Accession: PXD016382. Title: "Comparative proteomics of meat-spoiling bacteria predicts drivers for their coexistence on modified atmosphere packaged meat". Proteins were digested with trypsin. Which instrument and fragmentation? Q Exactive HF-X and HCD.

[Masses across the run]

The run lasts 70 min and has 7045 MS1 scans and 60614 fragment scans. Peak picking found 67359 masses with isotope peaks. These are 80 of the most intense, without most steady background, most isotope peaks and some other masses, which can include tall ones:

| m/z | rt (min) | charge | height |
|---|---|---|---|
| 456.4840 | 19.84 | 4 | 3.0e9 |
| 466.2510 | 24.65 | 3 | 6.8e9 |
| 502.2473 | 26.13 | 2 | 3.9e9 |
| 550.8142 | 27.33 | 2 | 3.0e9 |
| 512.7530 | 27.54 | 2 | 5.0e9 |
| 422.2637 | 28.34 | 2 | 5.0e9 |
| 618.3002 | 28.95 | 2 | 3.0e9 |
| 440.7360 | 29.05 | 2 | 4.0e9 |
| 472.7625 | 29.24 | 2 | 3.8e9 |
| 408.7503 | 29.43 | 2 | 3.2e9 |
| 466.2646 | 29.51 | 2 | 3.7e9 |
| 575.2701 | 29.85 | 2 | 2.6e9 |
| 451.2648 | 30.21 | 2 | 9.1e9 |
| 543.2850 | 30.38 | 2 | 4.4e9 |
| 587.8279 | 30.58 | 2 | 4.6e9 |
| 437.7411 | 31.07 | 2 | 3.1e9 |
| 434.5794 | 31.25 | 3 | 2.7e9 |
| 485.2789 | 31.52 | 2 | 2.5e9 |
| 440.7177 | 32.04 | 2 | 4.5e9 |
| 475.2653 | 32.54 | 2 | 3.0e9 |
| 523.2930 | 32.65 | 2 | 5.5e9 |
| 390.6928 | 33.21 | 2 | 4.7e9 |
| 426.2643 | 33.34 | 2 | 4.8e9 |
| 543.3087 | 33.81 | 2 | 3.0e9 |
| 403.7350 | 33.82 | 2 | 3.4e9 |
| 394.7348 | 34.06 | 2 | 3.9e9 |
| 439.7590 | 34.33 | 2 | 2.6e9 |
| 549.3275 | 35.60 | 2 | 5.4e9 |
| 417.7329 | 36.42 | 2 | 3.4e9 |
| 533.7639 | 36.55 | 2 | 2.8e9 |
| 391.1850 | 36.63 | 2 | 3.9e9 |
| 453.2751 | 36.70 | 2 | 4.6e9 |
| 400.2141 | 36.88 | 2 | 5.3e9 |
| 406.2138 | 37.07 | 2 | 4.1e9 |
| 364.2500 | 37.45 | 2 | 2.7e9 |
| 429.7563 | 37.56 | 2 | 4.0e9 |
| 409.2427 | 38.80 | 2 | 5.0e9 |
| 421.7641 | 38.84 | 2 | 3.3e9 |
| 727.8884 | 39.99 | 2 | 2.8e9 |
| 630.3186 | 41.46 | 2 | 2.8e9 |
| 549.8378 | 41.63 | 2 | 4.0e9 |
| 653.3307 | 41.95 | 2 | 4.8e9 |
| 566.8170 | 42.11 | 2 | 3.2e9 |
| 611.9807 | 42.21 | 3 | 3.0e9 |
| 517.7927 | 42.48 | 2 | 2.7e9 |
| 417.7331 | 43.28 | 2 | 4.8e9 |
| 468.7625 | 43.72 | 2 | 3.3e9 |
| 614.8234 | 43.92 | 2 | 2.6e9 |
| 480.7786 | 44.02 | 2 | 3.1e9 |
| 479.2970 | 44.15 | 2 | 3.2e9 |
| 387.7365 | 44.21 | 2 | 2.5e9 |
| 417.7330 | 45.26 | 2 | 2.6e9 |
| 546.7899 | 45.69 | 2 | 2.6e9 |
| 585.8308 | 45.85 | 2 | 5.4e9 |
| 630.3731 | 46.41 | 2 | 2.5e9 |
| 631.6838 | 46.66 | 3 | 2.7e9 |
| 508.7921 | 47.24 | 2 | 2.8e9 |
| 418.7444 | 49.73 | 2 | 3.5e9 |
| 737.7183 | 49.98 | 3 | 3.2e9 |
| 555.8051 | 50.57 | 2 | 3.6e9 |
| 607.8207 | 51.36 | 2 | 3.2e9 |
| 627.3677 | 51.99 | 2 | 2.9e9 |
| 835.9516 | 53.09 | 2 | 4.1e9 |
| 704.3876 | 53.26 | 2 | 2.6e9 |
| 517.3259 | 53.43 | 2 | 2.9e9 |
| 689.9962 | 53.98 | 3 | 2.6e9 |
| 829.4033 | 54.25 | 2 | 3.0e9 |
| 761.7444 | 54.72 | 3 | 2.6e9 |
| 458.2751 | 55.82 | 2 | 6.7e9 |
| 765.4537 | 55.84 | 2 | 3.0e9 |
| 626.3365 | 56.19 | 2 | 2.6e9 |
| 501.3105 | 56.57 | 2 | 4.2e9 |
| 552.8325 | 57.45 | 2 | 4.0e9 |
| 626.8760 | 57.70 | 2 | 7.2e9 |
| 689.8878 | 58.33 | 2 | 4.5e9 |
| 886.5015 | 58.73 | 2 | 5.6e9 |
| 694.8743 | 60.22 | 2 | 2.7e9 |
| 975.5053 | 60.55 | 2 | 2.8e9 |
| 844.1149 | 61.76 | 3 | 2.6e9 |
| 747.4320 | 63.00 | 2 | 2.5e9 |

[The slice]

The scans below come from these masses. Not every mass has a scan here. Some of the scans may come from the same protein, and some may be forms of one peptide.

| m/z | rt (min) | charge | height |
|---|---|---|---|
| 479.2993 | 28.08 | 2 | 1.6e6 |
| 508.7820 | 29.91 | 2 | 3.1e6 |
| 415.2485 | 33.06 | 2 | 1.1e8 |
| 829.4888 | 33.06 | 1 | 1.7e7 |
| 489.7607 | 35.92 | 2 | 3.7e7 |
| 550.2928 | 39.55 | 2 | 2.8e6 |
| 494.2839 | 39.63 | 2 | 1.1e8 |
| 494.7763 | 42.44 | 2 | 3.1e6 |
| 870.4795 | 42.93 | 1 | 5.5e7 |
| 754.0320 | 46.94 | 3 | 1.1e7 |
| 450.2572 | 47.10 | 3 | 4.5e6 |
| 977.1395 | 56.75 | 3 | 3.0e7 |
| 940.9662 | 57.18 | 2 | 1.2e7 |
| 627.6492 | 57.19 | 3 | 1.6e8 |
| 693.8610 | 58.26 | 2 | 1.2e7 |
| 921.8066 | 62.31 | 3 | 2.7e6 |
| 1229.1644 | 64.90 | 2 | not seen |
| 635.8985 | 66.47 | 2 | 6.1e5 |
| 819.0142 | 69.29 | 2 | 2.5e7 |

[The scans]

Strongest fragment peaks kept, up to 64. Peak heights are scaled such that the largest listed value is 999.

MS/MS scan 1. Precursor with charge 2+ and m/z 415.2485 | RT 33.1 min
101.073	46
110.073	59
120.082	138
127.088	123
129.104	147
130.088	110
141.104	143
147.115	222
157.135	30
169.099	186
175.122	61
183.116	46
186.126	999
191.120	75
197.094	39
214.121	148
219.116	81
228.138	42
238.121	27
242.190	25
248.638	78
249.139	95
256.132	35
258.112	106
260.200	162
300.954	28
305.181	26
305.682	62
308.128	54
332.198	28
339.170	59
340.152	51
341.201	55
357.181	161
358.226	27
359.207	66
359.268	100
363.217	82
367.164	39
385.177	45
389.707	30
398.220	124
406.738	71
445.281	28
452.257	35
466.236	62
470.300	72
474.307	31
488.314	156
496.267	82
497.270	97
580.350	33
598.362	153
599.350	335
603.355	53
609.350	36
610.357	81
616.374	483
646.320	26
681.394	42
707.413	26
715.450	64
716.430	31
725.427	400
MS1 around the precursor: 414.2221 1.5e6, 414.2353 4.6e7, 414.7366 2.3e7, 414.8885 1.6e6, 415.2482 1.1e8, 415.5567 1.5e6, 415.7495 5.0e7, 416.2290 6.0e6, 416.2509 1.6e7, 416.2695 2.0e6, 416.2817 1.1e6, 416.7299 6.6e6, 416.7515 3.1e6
First choice: NVQEVLK
Chance of being right: 99%
Runners-up: none found
From: D-3-phosphoglycerate dehydrogenase (KIJ12_08425, A0A9Q3XTQ0)
Annotation:
101.07,immonium Q
129.10,y1-H2O
130.09,y1-NH3
147.12,y1
186.13,a2
197.09,b2-NH3
214.12,b2
228.14,int(VQ)
242.19,y2-H2O
258.11,int(QE)
260.20,y2
339.17,int(VQE-H2O)
357.18,int(VQE)
358.23,y6^2
359.27,y3
406.74,parent-NH3^2
470.30,y4-H2O
488.31,y4
598.36,y5-H2O
599.35,y5-NH3
616.37,y5
715.45,y6

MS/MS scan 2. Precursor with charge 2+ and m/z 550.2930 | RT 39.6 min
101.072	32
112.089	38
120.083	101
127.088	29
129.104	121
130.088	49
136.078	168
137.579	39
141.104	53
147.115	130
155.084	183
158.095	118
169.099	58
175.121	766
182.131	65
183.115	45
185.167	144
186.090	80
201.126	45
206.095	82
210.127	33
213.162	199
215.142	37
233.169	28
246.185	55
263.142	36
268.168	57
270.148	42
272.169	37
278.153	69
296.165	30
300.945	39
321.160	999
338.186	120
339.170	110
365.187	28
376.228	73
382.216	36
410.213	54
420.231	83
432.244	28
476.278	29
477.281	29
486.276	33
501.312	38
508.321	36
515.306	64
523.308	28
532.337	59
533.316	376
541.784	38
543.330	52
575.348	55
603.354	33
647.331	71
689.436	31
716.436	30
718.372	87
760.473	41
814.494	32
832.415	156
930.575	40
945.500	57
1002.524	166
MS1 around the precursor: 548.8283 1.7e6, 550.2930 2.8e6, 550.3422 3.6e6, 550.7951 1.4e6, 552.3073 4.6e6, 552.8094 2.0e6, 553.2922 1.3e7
First choice: PGLNANTAWR
Chance of being right: 99%
Runners-up: none found
From: D-3-phosphoglycerate dehydrogenase (KIJ12_08425, A0A9Q3XTQ0)
Annotation:
112.09,immonium R-NH3
127.09,a2
155.08,b2
158.10,y1-NH3
175.12,y1
268.17,b3
365.19,b4-NH3
382.22,b4
432.24,y3
541.78,parent-NH3^2
647.33,y5
718.37,y6
832.42,y7
945.50,y8
1002.52,y9

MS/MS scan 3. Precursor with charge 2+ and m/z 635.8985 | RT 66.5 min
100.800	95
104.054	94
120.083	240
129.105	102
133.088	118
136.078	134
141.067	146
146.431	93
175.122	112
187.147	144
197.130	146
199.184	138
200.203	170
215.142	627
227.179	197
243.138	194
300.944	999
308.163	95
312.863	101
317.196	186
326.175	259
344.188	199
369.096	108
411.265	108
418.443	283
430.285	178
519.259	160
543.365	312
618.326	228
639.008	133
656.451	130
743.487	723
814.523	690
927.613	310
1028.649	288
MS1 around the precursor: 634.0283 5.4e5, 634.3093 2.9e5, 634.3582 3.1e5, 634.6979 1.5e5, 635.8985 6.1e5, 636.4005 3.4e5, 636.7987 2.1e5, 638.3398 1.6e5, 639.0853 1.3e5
First choice: ELTLASLILAAR
Chance of being right: 99%
Runners-up: none found
From: D-3-phosphoglycerate dehydrogenase (KIJ12_08425, A0A9Q3XTQ0)
Annotation:
175.12,y1
199.18,int(LI-CO)
215.14,a2
227.18,int(LI)
243.14,b2
317.20,y3
326.18,b3-H2O
344.19,b3
430.29,y4
543.37,y5
656.45,y6
743.49,y7
814.52,y8
927.61,y9
1028.65,y10

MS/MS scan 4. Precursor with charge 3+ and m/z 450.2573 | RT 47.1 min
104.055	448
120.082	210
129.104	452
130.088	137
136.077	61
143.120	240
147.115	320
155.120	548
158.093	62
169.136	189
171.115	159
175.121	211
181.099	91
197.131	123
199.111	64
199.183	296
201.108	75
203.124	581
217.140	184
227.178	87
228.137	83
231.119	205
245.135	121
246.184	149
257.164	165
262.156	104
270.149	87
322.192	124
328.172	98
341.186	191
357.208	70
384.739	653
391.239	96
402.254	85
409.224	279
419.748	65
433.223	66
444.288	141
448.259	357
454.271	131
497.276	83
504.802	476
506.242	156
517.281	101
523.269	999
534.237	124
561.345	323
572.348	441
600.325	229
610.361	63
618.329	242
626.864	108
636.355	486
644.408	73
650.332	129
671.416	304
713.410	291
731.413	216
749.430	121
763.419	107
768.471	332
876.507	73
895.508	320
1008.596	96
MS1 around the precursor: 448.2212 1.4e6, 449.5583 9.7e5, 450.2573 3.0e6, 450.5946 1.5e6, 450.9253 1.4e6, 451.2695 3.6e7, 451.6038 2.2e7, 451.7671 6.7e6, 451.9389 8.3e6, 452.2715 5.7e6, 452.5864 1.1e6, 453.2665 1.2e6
First choice: MKPTAALLNFSR
Chance of being right: 99%
Runners-up: none found
From: D-3-phosphoglycerate dehydrogenase (KIJ12_08425, A0A9Q3XTQ0)
Annotation:
104.06,immonium M
120.08,immonium F
158.09,y1-NH3
175.12,y1
262.16,y2
270.15,int(PTA)
341.19,int(PTAA)
357.21,b7^2
409.22,y3
454.27,int(PTAAL)
506.24,y4-NH3
523.27,y4
600.33,b6
636.36,y5
713.41,b7

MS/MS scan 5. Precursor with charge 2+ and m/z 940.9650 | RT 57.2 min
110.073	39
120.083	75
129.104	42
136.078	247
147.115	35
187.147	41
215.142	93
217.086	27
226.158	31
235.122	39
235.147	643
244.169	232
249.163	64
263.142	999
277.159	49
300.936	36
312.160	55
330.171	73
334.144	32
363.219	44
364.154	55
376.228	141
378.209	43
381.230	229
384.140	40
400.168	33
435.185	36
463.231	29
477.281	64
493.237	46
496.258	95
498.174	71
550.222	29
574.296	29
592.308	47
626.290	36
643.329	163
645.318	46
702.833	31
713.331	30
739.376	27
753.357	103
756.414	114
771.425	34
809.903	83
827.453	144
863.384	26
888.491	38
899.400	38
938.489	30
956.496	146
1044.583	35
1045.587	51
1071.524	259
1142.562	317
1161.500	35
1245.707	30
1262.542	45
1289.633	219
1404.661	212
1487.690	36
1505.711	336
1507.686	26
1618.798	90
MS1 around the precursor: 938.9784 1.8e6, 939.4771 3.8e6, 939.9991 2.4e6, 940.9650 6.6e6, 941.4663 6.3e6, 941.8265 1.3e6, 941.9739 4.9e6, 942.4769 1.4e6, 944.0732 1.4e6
First choice: VYITDFADEALFDHPK
Chance of being right: 90%
Runners-up: none found
From: D-3-phosphoglycerate dehydrogenase (KIJ12_08425, A0A9Q3XTQ0)
Annotation:
110.07,immonium H
120.08,immonium F
129.10,y1-H2O
136.08,immonium Y
147.12,y1
187.15,int(IT-CO)
215.14,int(IT)
217.09,int(TD)
226.16,y2-H2O
235.12,int(HP)
235.15,a2
244.17,y2
249.16,int(YI-CO)
263.14,b2
277.16,int(YI)
312.16,int(ITD-H2O)
330.17,int(ITD)
334.14,int(DFA)
363.22,y3-H2O
364.15,int(TDF)
376.23,b3
378.21,int(YIT)
381.23,y3
400.17,int(FDH)
477.28,b4
493.24,int(YITD)
496.26,y4
574.30,b5-H2O
592.31,b5
643.33,y5
645.32,y11^2
702.83,y12^2
739.38,b6
753.36,y13^2
756.41,y6
809.90,y14^2
827.45,y7
938.49,y8-H2O
956.50,y8
1071.52,y9
1142.56,y10
1289.63,y11
1404.66,y12
1487.69,y13-H2O
1505.71,y13
1618.80,y14

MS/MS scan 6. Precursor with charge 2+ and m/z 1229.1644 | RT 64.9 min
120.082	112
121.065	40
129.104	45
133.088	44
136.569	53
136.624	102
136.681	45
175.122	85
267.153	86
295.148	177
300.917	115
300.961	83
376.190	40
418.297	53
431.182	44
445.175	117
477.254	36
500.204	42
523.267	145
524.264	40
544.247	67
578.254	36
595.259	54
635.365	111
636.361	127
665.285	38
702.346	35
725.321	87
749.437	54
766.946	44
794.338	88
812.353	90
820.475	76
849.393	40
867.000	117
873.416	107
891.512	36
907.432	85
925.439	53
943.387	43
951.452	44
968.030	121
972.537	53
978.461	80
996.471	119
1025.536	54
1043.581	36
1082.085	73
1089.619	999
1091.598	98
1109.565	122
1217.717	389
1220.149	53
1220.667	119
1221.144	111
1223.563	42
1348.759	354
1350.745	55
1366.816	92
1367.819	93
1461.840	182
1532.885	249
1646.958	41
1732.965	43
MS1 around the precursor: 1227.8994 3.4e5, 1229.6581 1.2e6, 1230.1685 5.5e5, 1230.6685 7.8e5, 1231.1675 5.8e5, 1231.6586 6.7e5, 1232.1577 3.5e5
Against scan 4, this peptide measures about 1108.56 Da heavier. Recurring here: that scan's y1, y4 and y5.
First choice: FFIDSDSIALMKPTAALLNFSR
Chance of being right: 99%
Runners-up: none found
From: D-3-phosphoglycerate dehydrogenase (KIJ12_08425, A0A9Q3XTQ0)
Annotation:
120.08,immonium F
175.12,y1
267.15,a2
295.15,b2
376.19,int(FID)
431.18,int(IDSD)
523.27,y4
636.36,y5
725.32,b6
749.44,y6
766.95,y14^2
794.34,b7-H2O
812.35,b7
820.48,y7
867.00,y16^2
891.51,y8
907.43,b8-H2O
925.44,b8
968.03,b18^2
978.46,b9-H2O
996.47,b9
1025.54,y19^2
1082.09,y20^2
1089.62,y10
1109.57,b10
1217.72,y11
1220.15,parent-H2O^2
1348.76,y12
1461.84,y13
1532.89,y14

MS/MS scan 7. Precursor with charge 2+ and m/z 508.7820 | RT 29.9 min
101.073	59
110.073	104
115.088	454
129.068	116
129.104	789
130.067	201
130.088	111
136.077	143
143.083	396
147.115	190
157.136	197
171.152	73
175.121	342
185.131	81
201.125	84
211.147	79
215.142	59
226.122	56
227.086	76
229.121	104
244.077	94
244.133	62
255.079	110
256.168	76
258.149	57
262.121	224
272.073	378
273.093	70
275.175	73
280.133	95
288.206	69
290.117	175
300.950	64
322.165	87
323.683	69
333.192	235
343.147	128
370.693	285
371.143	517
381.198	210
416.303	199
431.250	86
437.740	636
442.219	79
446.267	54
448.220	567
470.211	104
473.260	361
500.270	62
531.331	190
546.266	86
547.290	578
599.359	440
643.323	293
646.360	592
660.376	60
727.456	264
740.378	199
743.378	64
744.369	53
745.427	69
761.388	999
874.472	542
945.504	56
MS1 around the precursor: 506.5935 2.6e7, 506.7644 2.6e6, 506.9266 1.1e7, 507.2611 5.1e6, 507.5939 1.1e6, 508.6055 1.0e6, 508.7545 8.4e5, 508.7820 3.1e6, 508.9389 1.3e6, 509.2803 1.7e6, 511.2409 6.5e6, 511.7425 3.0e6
First choice: AALDDDKLR
Chance of being right: 90%
Runners-up: none found
From: D-3-phosphoglycerate dehydrogenase (KIJ12_08425, A0A9Q3XTQ0)
Annotation:
115.09,a2
143.08,b2
175.12,y1
256.17,b3
288.21,y2
323.68,y5^2
381.20,y6^2
416.30,y3
437.74,y7^2
473.26,y8^2
500.27,parent-NH3^2
531.33,y4
646.36,y5
743.38,y6-H2O
761.39,y6
874.47,y7
945.50,y8

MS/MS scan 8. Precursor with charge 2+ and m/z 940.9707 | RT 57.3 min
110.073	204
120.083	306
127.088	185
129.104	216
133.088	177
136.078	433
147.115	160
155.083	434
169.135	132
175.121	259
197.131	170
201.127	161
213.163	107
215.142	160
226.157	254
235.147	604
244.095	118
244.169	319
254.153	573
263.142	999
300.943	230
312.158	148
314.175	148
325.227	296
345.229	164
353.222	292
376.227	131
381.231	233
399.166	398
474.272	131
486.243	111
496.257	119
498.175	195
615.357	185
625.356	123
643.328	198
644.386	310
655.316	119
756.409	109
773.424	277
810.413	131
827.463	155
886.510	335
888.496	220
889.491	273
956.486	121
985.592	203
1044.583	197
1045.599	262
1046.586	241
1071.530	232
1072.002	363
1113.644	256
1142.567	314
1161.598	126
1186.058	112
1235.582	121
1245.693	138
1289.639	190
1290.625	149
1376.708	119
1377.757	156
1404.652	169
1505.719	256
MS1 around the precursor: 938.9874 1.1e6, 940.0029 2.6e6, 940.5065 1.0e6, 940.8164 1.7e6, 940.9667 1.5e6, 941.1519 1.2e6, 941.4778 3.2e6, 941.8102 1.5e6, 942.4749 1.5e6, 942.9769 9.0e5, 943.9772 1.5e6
Same precursor as scan 5 and at about the same time. Recurring here: scan 5's y6, y7, y8, y9, y10, y11, y12 and y13.
First choice: VYITDFADEALFDHPK
Chance of being right: 99%
Runners-up: none found
From: D-3-phosphoglycerate dehydrogenase (KIJ12_08425, A0A9Q3XTQ0)
Annotation:
110.07,immonium H
120.08,immonium F
129.10,y1-H2O
136.08,immonium Y
147.12,y1
226.16,y2-H2O
235.15,a2
244.17,y2
263.14,b2
314.18,int(EAL)
376.23,b3
381.23,y3
496.26,y4
643.33,y5
756.41,y6
810.41,b7
827.46,y7
956.49,y8
1071.53,y9
1142.57,y10
1289.64,y11
1404.65,y12
1505.72,y13

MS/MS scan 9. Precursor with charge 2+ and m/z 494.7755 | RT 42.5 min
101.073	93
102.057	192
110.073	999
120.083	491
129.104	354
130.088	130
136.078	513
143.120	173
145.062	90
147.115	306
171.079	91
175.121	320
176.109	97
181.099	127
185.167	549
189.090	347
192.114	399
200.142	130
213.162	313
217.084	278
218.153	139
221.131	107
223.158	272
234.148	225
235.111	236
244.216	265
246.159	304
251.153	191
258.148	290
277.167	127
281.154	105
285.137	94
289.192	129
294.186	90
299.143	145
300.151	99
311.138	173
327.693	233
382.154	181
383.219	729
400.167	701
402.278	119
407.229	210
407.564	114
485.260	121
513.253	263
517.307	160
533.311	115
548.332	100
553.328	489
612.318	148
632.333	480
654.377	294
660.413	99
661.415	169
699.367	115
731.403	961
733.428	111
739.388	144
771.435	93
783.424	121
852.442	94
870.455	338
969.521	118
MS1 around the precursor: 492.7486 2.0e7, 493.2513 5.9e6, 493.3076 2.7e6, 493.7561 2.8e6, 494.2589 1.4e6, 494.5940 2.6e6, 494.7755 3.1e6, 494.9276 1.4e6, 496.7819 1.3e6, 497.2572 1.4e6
First choice: SGIVN(+0.98)DLAAK
Chance of being right: 99%
Runners-up: none found
From: D-3-phosphoglycerate dehydrogenase (KIJ12_08425, A0A9Q3XTQ0)
Annotation:
129.10,y1-H2O
130.09,y1-NH3
145.06,b2
147.12,y1
200.14,y2-H2O
218.15,y2
258.15,b3
289.19,y3
402.28,y4
517.31,y5
632.33,y6
731.40,y7

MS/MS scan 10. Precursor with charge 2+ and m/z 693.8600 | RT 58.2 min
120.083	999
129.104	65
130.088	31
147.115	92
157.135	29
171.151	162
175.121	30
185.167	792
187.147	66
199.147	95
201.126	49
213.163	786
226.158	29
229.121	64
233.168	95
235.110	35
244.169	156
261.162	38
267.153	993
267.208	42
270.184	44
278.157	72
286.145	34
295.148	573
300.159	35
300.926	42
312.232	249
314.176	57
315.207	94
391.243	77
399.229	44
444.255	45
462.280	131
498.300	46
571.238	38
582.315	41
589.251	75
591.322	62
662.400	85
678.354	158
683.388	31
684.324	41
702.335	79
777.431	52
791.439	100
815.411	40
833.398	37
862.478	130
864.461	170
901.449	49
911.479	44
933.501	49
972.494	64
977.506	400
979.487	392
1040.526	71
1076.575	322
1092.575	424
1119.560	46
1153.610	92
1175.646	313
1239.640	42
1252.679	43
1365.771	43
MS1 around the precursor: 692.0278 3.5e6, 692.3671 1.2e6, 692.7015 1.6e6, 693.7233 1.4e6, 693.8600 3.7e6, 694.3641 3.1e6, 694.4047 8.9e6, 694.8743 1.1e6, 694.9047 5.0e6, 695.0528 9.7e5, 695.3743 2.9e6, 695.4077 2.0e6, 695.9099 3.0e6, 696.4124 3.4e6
Relative to scan 6, this peptide measures about 1070.61 Da lighter. Recurring here: that scan's b2. Shifted by that mass: that scan's y12 to 278.16 (y2 here), y14 to 462.28 (y4 here).
First choice: FFIDSDSIALMK
Chance of being right: 99%
Runners-up: none found
From: D-3-phosphoglycerate dehydrogenase (KIJ12_08425, A0A9Q3XTQ0)
Annotation:
120.08,immonium F
129.10,y1-H2O
130.09,y1-NH3
147.12,y1
201.13,int(SI)
229.12,int(ID)
233.17,int(FI-CO)
261.16,int(FI)
267.15,a2
278.16,y2
295.15,b2
391.24,y3
462.28,y4
662.40,y6
777.43,y7
864.46,y8
979.49,y9
1092.58,y10
1239.64,y11

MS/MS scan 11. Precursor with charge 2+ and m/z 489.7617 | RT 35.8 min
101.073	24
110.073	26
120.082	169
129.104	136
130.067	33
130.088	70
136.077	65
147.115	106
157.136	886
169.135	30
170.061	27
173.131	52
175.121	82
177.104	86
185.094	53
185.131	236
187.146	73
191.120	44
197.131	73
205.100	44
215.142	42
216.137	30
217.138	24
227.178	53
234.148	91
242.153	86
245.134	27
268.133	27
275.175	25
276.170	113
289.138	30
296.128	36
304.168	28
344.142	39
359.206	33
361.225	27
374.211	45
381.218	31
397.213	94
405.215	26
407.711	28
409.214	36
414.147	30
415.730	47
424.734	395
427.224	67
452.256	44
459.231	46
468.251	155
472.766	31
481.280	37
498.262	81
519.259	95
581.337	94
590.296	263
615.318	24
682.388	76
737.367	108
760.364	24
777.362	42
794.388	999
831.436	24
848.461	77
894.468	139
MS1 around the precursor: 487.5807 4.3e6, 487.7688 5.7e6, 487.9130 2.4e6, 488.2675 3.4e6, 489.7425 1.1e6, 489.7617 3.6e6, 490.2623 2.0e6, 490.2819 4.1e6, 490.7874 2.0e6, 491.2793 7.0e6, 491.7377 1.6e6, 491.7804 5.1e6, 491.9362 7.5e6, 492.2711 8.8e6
First choice: AIGFANETR
Chance of being right: 99%
Runners-up: none found
From: D-3-phosphoglycerate dehydrogenase (KIJ12_08425, A0A9Q3XTQ0)
Annotation:
120.08,immonium F
157.14,a2
175.12,y1
177.10,int(GF-CO)
185.13,b2
205.10,int(GF)
242.15,b3
276.17,y2
405.22,y3
519.26,y4
590.30,y5
737.37,y6
777.36,y7-NH3
794.39,y7

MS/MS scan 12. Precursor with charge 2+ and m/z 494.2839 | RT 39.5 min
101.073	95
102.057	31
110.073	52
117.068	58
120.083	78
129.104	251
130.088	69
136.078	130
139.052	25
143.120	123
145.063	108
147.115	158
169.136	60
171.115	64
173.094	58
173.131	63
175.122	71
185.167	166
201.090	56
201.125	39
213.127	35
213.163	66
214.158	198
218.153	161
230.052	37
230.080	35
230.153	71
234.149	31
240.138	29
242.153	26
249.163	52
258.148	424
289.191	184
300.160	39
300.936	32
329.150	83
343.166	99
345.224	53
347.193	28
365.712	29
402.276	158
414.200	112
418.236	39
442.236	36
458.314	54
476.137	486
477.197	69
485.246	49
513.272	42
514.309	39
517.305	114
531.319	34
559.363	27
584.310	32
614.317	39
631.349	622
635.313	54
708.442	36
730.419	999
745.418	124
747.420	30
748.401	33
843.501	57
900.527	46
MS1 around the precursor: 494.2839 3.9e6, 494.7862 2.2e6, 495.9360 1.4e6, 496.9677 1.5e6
Relative to scan 9, this peptide measures about 0.98 Da lighter. Recurring here: that scan's b2, b3, y1, y2, y3, y4 and y5. Moved by the same mass: that scan's y6 to 631.35, y7 to 730.42.
First choice: SGIVNDLAAK
Chance of being right: 99%
Runners-up: none found
From: D-3-phosphoglycerate dehydrogenase (KIJ12_08425, A0A9Q3XTQ0)
Annotation:
117.07,a2
129.10,y1-H2O
130.09,y1-NH3
143.12,int(GI-CO)
145.06,b2
147.12,y1
171.12,int(GI)
185.17,int(IV-CO)
201.13,y2-NH3
213.16,int(IV)
218.15,y2
230.08,int(ND)
230.15,a3
240.14,b3-H2O
258.15,b3
289.19,y3
300.16,int(DLA)
329.15,int(VND)
343.17,int(NDL)
365.71,y7^2
402.28,y4
442.24,int(IVND)
517.31,y5
614.32,y6-NH3
631.35,y6
730.42,y7
843.50,y8
900.53,y9

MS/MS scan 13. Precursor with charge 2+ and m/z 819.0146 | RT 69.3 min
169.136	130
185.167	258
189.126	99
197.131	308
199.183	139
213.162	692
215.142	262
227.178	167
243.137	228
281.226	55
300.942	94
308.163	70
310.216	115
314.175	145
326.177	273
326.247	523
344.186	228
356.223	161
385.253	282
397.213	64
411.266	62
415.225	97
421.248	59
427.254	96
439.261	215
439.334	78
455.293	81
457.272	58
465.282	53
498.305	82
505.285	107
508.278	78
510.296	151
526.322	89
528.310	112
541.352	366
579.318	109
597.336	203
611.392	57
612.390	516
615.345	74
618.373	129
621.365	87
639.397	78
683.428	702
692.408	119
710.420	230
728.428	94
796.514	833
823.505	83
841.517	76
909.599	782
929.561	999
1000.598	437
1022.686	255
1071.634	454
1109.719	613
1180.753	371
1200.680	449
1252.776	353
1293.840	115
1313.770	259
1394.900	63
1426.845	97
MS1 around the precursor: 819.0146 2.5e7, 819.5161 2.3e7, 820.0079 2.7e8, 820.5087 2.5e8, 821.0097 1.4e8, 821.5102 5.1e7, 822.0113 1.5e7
Against scan 3, the neutral mass is about 366.23 Da heavier. The peaks in common include scan 3's b2 and b3. Shifted by that mass: scan 3's y1 to 541.35 (y5 here), y3 to 683.43 (y7 here), y4 to 796.51 (y8 here), y5 to 909.60 (y9 here), y6 to 1022.69 (y10 here).
First choice: ELTLASLILAARPVIG
Chance of being right: 99%
Runners-up: none found
From: D-3-phosphoglycerate dehydrogenase (KIJ12_08425, A0A9Q3XTQ0)
Annotation:
169.14,int(PV-CO)
185.17,int(VI-CO)
189.13,y2
197.13,int(PV)
199.18,int(LI-CO)
213.16,int(VI)
215.14,a2
227.18,int(LI)
243.14,b2
310.22,int(PVI)
326.18,b3-H2O
344.19,b3
385.25,y4
439.26,b4-H2O
457.27,b4
510.30,b5-H2O
528.31,b5
541.35,y5
597.34,b6-H2O
612.39,y6
615.35,b6
618.37,b12-NH3^2
683.43,y7
710.42,b7-H2O
728.43,b7
796.51,y8
823.51,b8-H2O
841.52,b8
909.60,y9
1022.69,y10
1109.72,y11
1180.75,y12
1252.78,b12
1293.84,y13
1394.90,y14

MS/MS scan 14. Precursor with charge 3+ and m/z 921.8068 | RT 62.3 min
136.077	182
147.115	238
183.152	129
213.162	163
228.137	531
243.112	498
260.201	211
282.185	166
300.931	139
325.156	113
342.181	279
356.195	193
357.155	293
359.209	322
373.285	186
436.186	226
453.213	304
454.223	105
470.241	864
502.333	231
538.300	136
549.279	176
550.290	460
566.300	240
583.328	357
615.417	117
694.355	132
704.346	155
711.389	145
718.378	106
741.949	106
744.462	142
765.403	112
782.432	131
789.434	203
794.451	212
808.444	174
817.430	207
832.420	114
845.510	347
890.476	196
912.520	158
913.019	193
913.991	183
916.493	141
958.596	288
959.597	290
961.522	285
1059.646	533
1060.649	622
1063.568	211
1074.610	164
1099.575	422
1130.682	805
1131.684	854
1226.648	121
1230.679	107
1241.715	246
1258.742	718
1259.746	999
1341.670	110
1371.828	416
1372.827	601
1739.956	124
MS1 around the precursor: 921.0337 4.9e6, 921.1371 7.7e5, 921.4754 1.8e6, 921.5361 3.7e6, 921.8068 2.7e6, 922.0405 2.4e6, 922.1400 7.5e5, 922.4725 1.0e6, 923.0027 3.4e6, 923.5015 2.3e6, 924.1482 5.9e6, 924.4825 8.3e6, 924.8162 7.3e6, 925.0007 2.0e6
First choice: VANTALALDMDVIGYDPGLNANTAWR picked at isotope +2
Chance of being right: 40%
Runners-up: none found
From: D-3-phosphoglycerate dehydrogenase (KIJ12_08425, A0A9Q3XTQ0), if the peptide is right
Annotation:
136.08,immonium Y
550.29,y10^2
832.42,y7
1099.58,y10

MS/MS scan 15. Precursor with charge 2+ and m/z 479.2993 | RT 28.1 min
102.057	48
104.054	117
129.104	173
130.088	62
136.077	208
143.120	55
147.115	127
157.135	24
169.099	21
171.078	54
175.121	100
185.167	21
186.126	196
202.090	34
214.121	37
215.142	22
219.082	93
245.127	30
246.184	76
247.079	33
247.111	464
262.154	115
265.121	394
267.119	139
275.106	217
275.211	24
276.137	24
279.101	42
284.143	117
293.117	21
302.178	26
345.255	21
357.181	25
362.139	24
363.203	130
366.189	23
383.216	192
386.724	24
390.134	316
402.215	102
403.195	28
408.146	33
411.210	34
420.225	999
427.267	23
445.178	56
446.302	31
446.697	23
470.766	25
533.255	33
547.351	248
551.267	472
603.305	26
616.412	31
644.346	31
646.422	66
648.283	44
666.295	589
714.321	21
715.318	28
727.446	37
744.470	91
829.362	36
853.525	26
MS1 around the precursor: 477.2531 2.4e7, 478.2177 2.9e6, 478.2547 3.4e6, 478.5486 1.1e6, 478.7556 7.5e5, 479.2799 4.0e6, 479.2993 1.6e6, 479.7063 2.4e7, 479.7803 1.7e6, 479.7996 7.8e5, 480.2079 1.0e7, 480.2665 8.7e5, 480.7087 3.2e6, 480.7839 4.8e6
Relative to scan 1, this peptide measures about 128.10 Da heavier. Recurring here: scan 1's b2 and y1. Moved by the same mass: that scan's y4 to 616.41 (y5 here), y5 to 744.47 (y6 here).
First choice: NVQEVLKK
Chance of being right: 90%
Runners-up: none found
From: D-3-phosphoglycerate dehydrogenase (KIJ12_08425, A0A9Q3XTQ0)
Annotation:
102.06,immonium E
129.10,y1-H2O
130.09,y1-NH3
147.12,y1
186.13,a2
214.12,b2
275.21,y2
616.41,y5
727.45,y6-NH3
744.47,y6
Apparently also in the isolation window: EYDMGTSR, charge 2, m/z 479.71; its peaks: y1 175.12, y2 262.15, b2 293.12, y3 363.20, b3 408.15, y4 420.23, y5 551.27, y6 666.30, y7 829.36

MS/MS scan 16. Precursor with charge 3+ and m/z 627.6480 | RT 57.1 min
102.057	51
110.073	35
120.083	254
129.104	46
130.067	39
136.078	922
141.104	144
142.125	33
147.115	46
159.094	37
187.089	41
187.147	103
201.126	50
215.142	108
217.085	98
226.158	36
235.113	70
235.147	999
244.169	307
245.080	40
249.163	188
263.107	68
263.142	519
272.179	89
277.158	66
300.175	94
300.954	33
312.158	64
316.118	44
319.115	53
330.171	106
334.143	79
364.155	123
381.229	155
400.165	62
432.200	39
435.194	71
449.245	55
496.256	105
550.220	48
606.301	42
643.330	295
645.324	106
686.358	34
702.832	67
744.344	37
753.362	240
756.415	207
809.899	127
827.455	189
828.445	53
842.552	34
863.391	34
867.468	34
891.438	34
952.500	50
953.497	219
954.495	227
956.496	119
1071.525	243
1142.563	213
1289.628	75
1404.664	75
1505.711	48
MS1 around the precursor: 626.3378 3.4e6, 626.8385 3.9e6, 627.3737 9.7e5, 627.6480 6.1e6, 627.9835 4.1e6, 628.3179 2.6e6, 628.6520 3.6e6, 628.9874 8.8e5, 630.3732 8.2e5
The same neutral mass as scan 8, in a different charge state and at about the same time. Shared peaks include that scan's y6, y7, y8, y9, y10, y11, y12 and y13.
First choice: VYITDFADEALFDHPK
Chance of being right: 99%
Runners-up: none found
From: D-3-phosphoglycerate dehydrogenase (KIJ12_08425, A0A9Q3XTQ0)
Annotation:
102.06,immonium E
110.07,immonium H
120.08,immonium F
129.10,y1-H2O
136.08,immonium Y
147.12,y1
187.15,int(IT-CO)
215.14,int(IT)
217.09,int(TD)
226.16,y2-H2O
235.11,int(DF-CO)
235.15,a2
244.17,y2
245.08,int(DE)
249.16,int(YI-CO)
263.11,int(DF)
263.14,b2
277.16,int(YI)
312.16,int(ITD-H2O)
316.12,int(ADE)
330.17,int(ITD)
334.14,int(DFA)
364.16,int(TDF)
381.23,y3
400.17,int(FDH)
435.19,int(TDFA)
496.26,y4
643.33,y5
645.32,y11^2
702.83,y12^2
753.36,y13^2
756.42,y6
809.90,y14^2
827.46,y7
891.44,y15^2
956.50,y8
1071.53,y9
1142.56,y10
1289.63,y11
1404.66,y12
1505.71,y13

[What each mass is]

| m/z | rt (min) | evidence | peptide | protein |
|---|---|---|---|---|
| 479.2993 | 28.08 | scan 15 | NVQEVLKK | D-3-phosphoglycerate dehydrogenase (A0A9Q3XTQ0) |
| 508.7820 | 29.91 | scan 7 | AALDDDKLR | D-3-phosphoglycerate dehydrogenase (A0A9Q3XTQ0) |
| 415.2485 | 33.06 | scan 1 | NVQEVLK | D-3-phosphoglycerate dehydrogenase (A0A9Q3XTQ0) |
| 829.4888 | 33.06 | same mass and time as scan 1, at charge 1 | NVQEVLK | D-3-phosphoglycerate dehydrogenase (A0A9Q3XTQ0) |
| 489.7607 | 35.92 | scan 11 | AIGFANETR | D-3-phosphoglycerate dehydrogenase (A0A9Q3XTQ0) |
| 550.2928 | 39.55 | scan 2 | PGLNANTAWR | D-3-phosphoglycerate dehydrogenase (A0A9Q3XTQ0) |
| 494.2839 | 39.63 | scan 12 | SGIVNDLAAK | D-3-phosphoglycerate dehydrogenase (A0A9Q3XTQ0) |
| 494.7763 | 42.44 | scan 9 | SGIVN(+0.98)DLAAK | D-3-phosphoglycerate dehydrogenase (A0A9Q3XTQ0) |
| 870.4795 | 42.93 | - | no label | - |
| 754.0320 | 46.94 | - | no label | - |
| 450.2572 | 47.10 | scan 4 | MKPTAALLNFSR | D-3-phosphoglycerate dehydrogenase (A0A9Q3XTQ0) |
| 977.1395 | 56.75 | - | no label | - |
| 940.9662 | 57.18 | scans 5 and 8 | VYITDFADEALFDHPK | D-3-phosphoglycerate dehydrogenase (A0A9Q3XTQ0) |
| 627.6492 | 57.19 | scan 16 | VYITDFADEALFDHPK | D-3-phosphoglycerate dehydrogenase (A0A9Q3XTQ0) |
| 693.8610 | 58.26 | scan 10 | FFIDSDSIALMK | D-3-phosphoglycerate dehydrogenase (A0A9Q3XTQ0) |
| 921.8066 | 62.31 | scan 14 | VANTALALDMDVIGYDPGLNANTAWR picked at isotope +2 (only a guess) | D-3-phosphoglycerate dehydrogenase (A0A9Q3XTQ0), if the peptide is right |
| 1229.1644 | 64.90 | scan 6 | FFIDSDSIALMKPTAALLNFSR | D-3-phosphoglycerate dehydrogenase (A0A9Q3XTQ0) |
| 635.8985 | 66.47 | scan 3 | ELTLASLILAAR | D-3-phosphoglycerate dehydrogenase (A0A9Q3XTQ0) |
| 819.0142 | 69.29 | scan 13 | ELTLASLILAARPVIG | D-3-phosphoglycerate dehydrogenase (A0A9Q3XTQ0) |

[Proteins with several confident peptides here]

- Scans 1, 2, 3, 4, 5, 6, 7, 8, 9, 10, 11, 12, 13, 15 and 16: 12 peptides of D-3-phosphoglycerate dehydrogenase (KIJ12_08425, A0A9Q3XTQ0). These scans cover residues 88-112, 165-174, 184-191 and 207-263 of its 392 residues. Scan 14 may belong here too.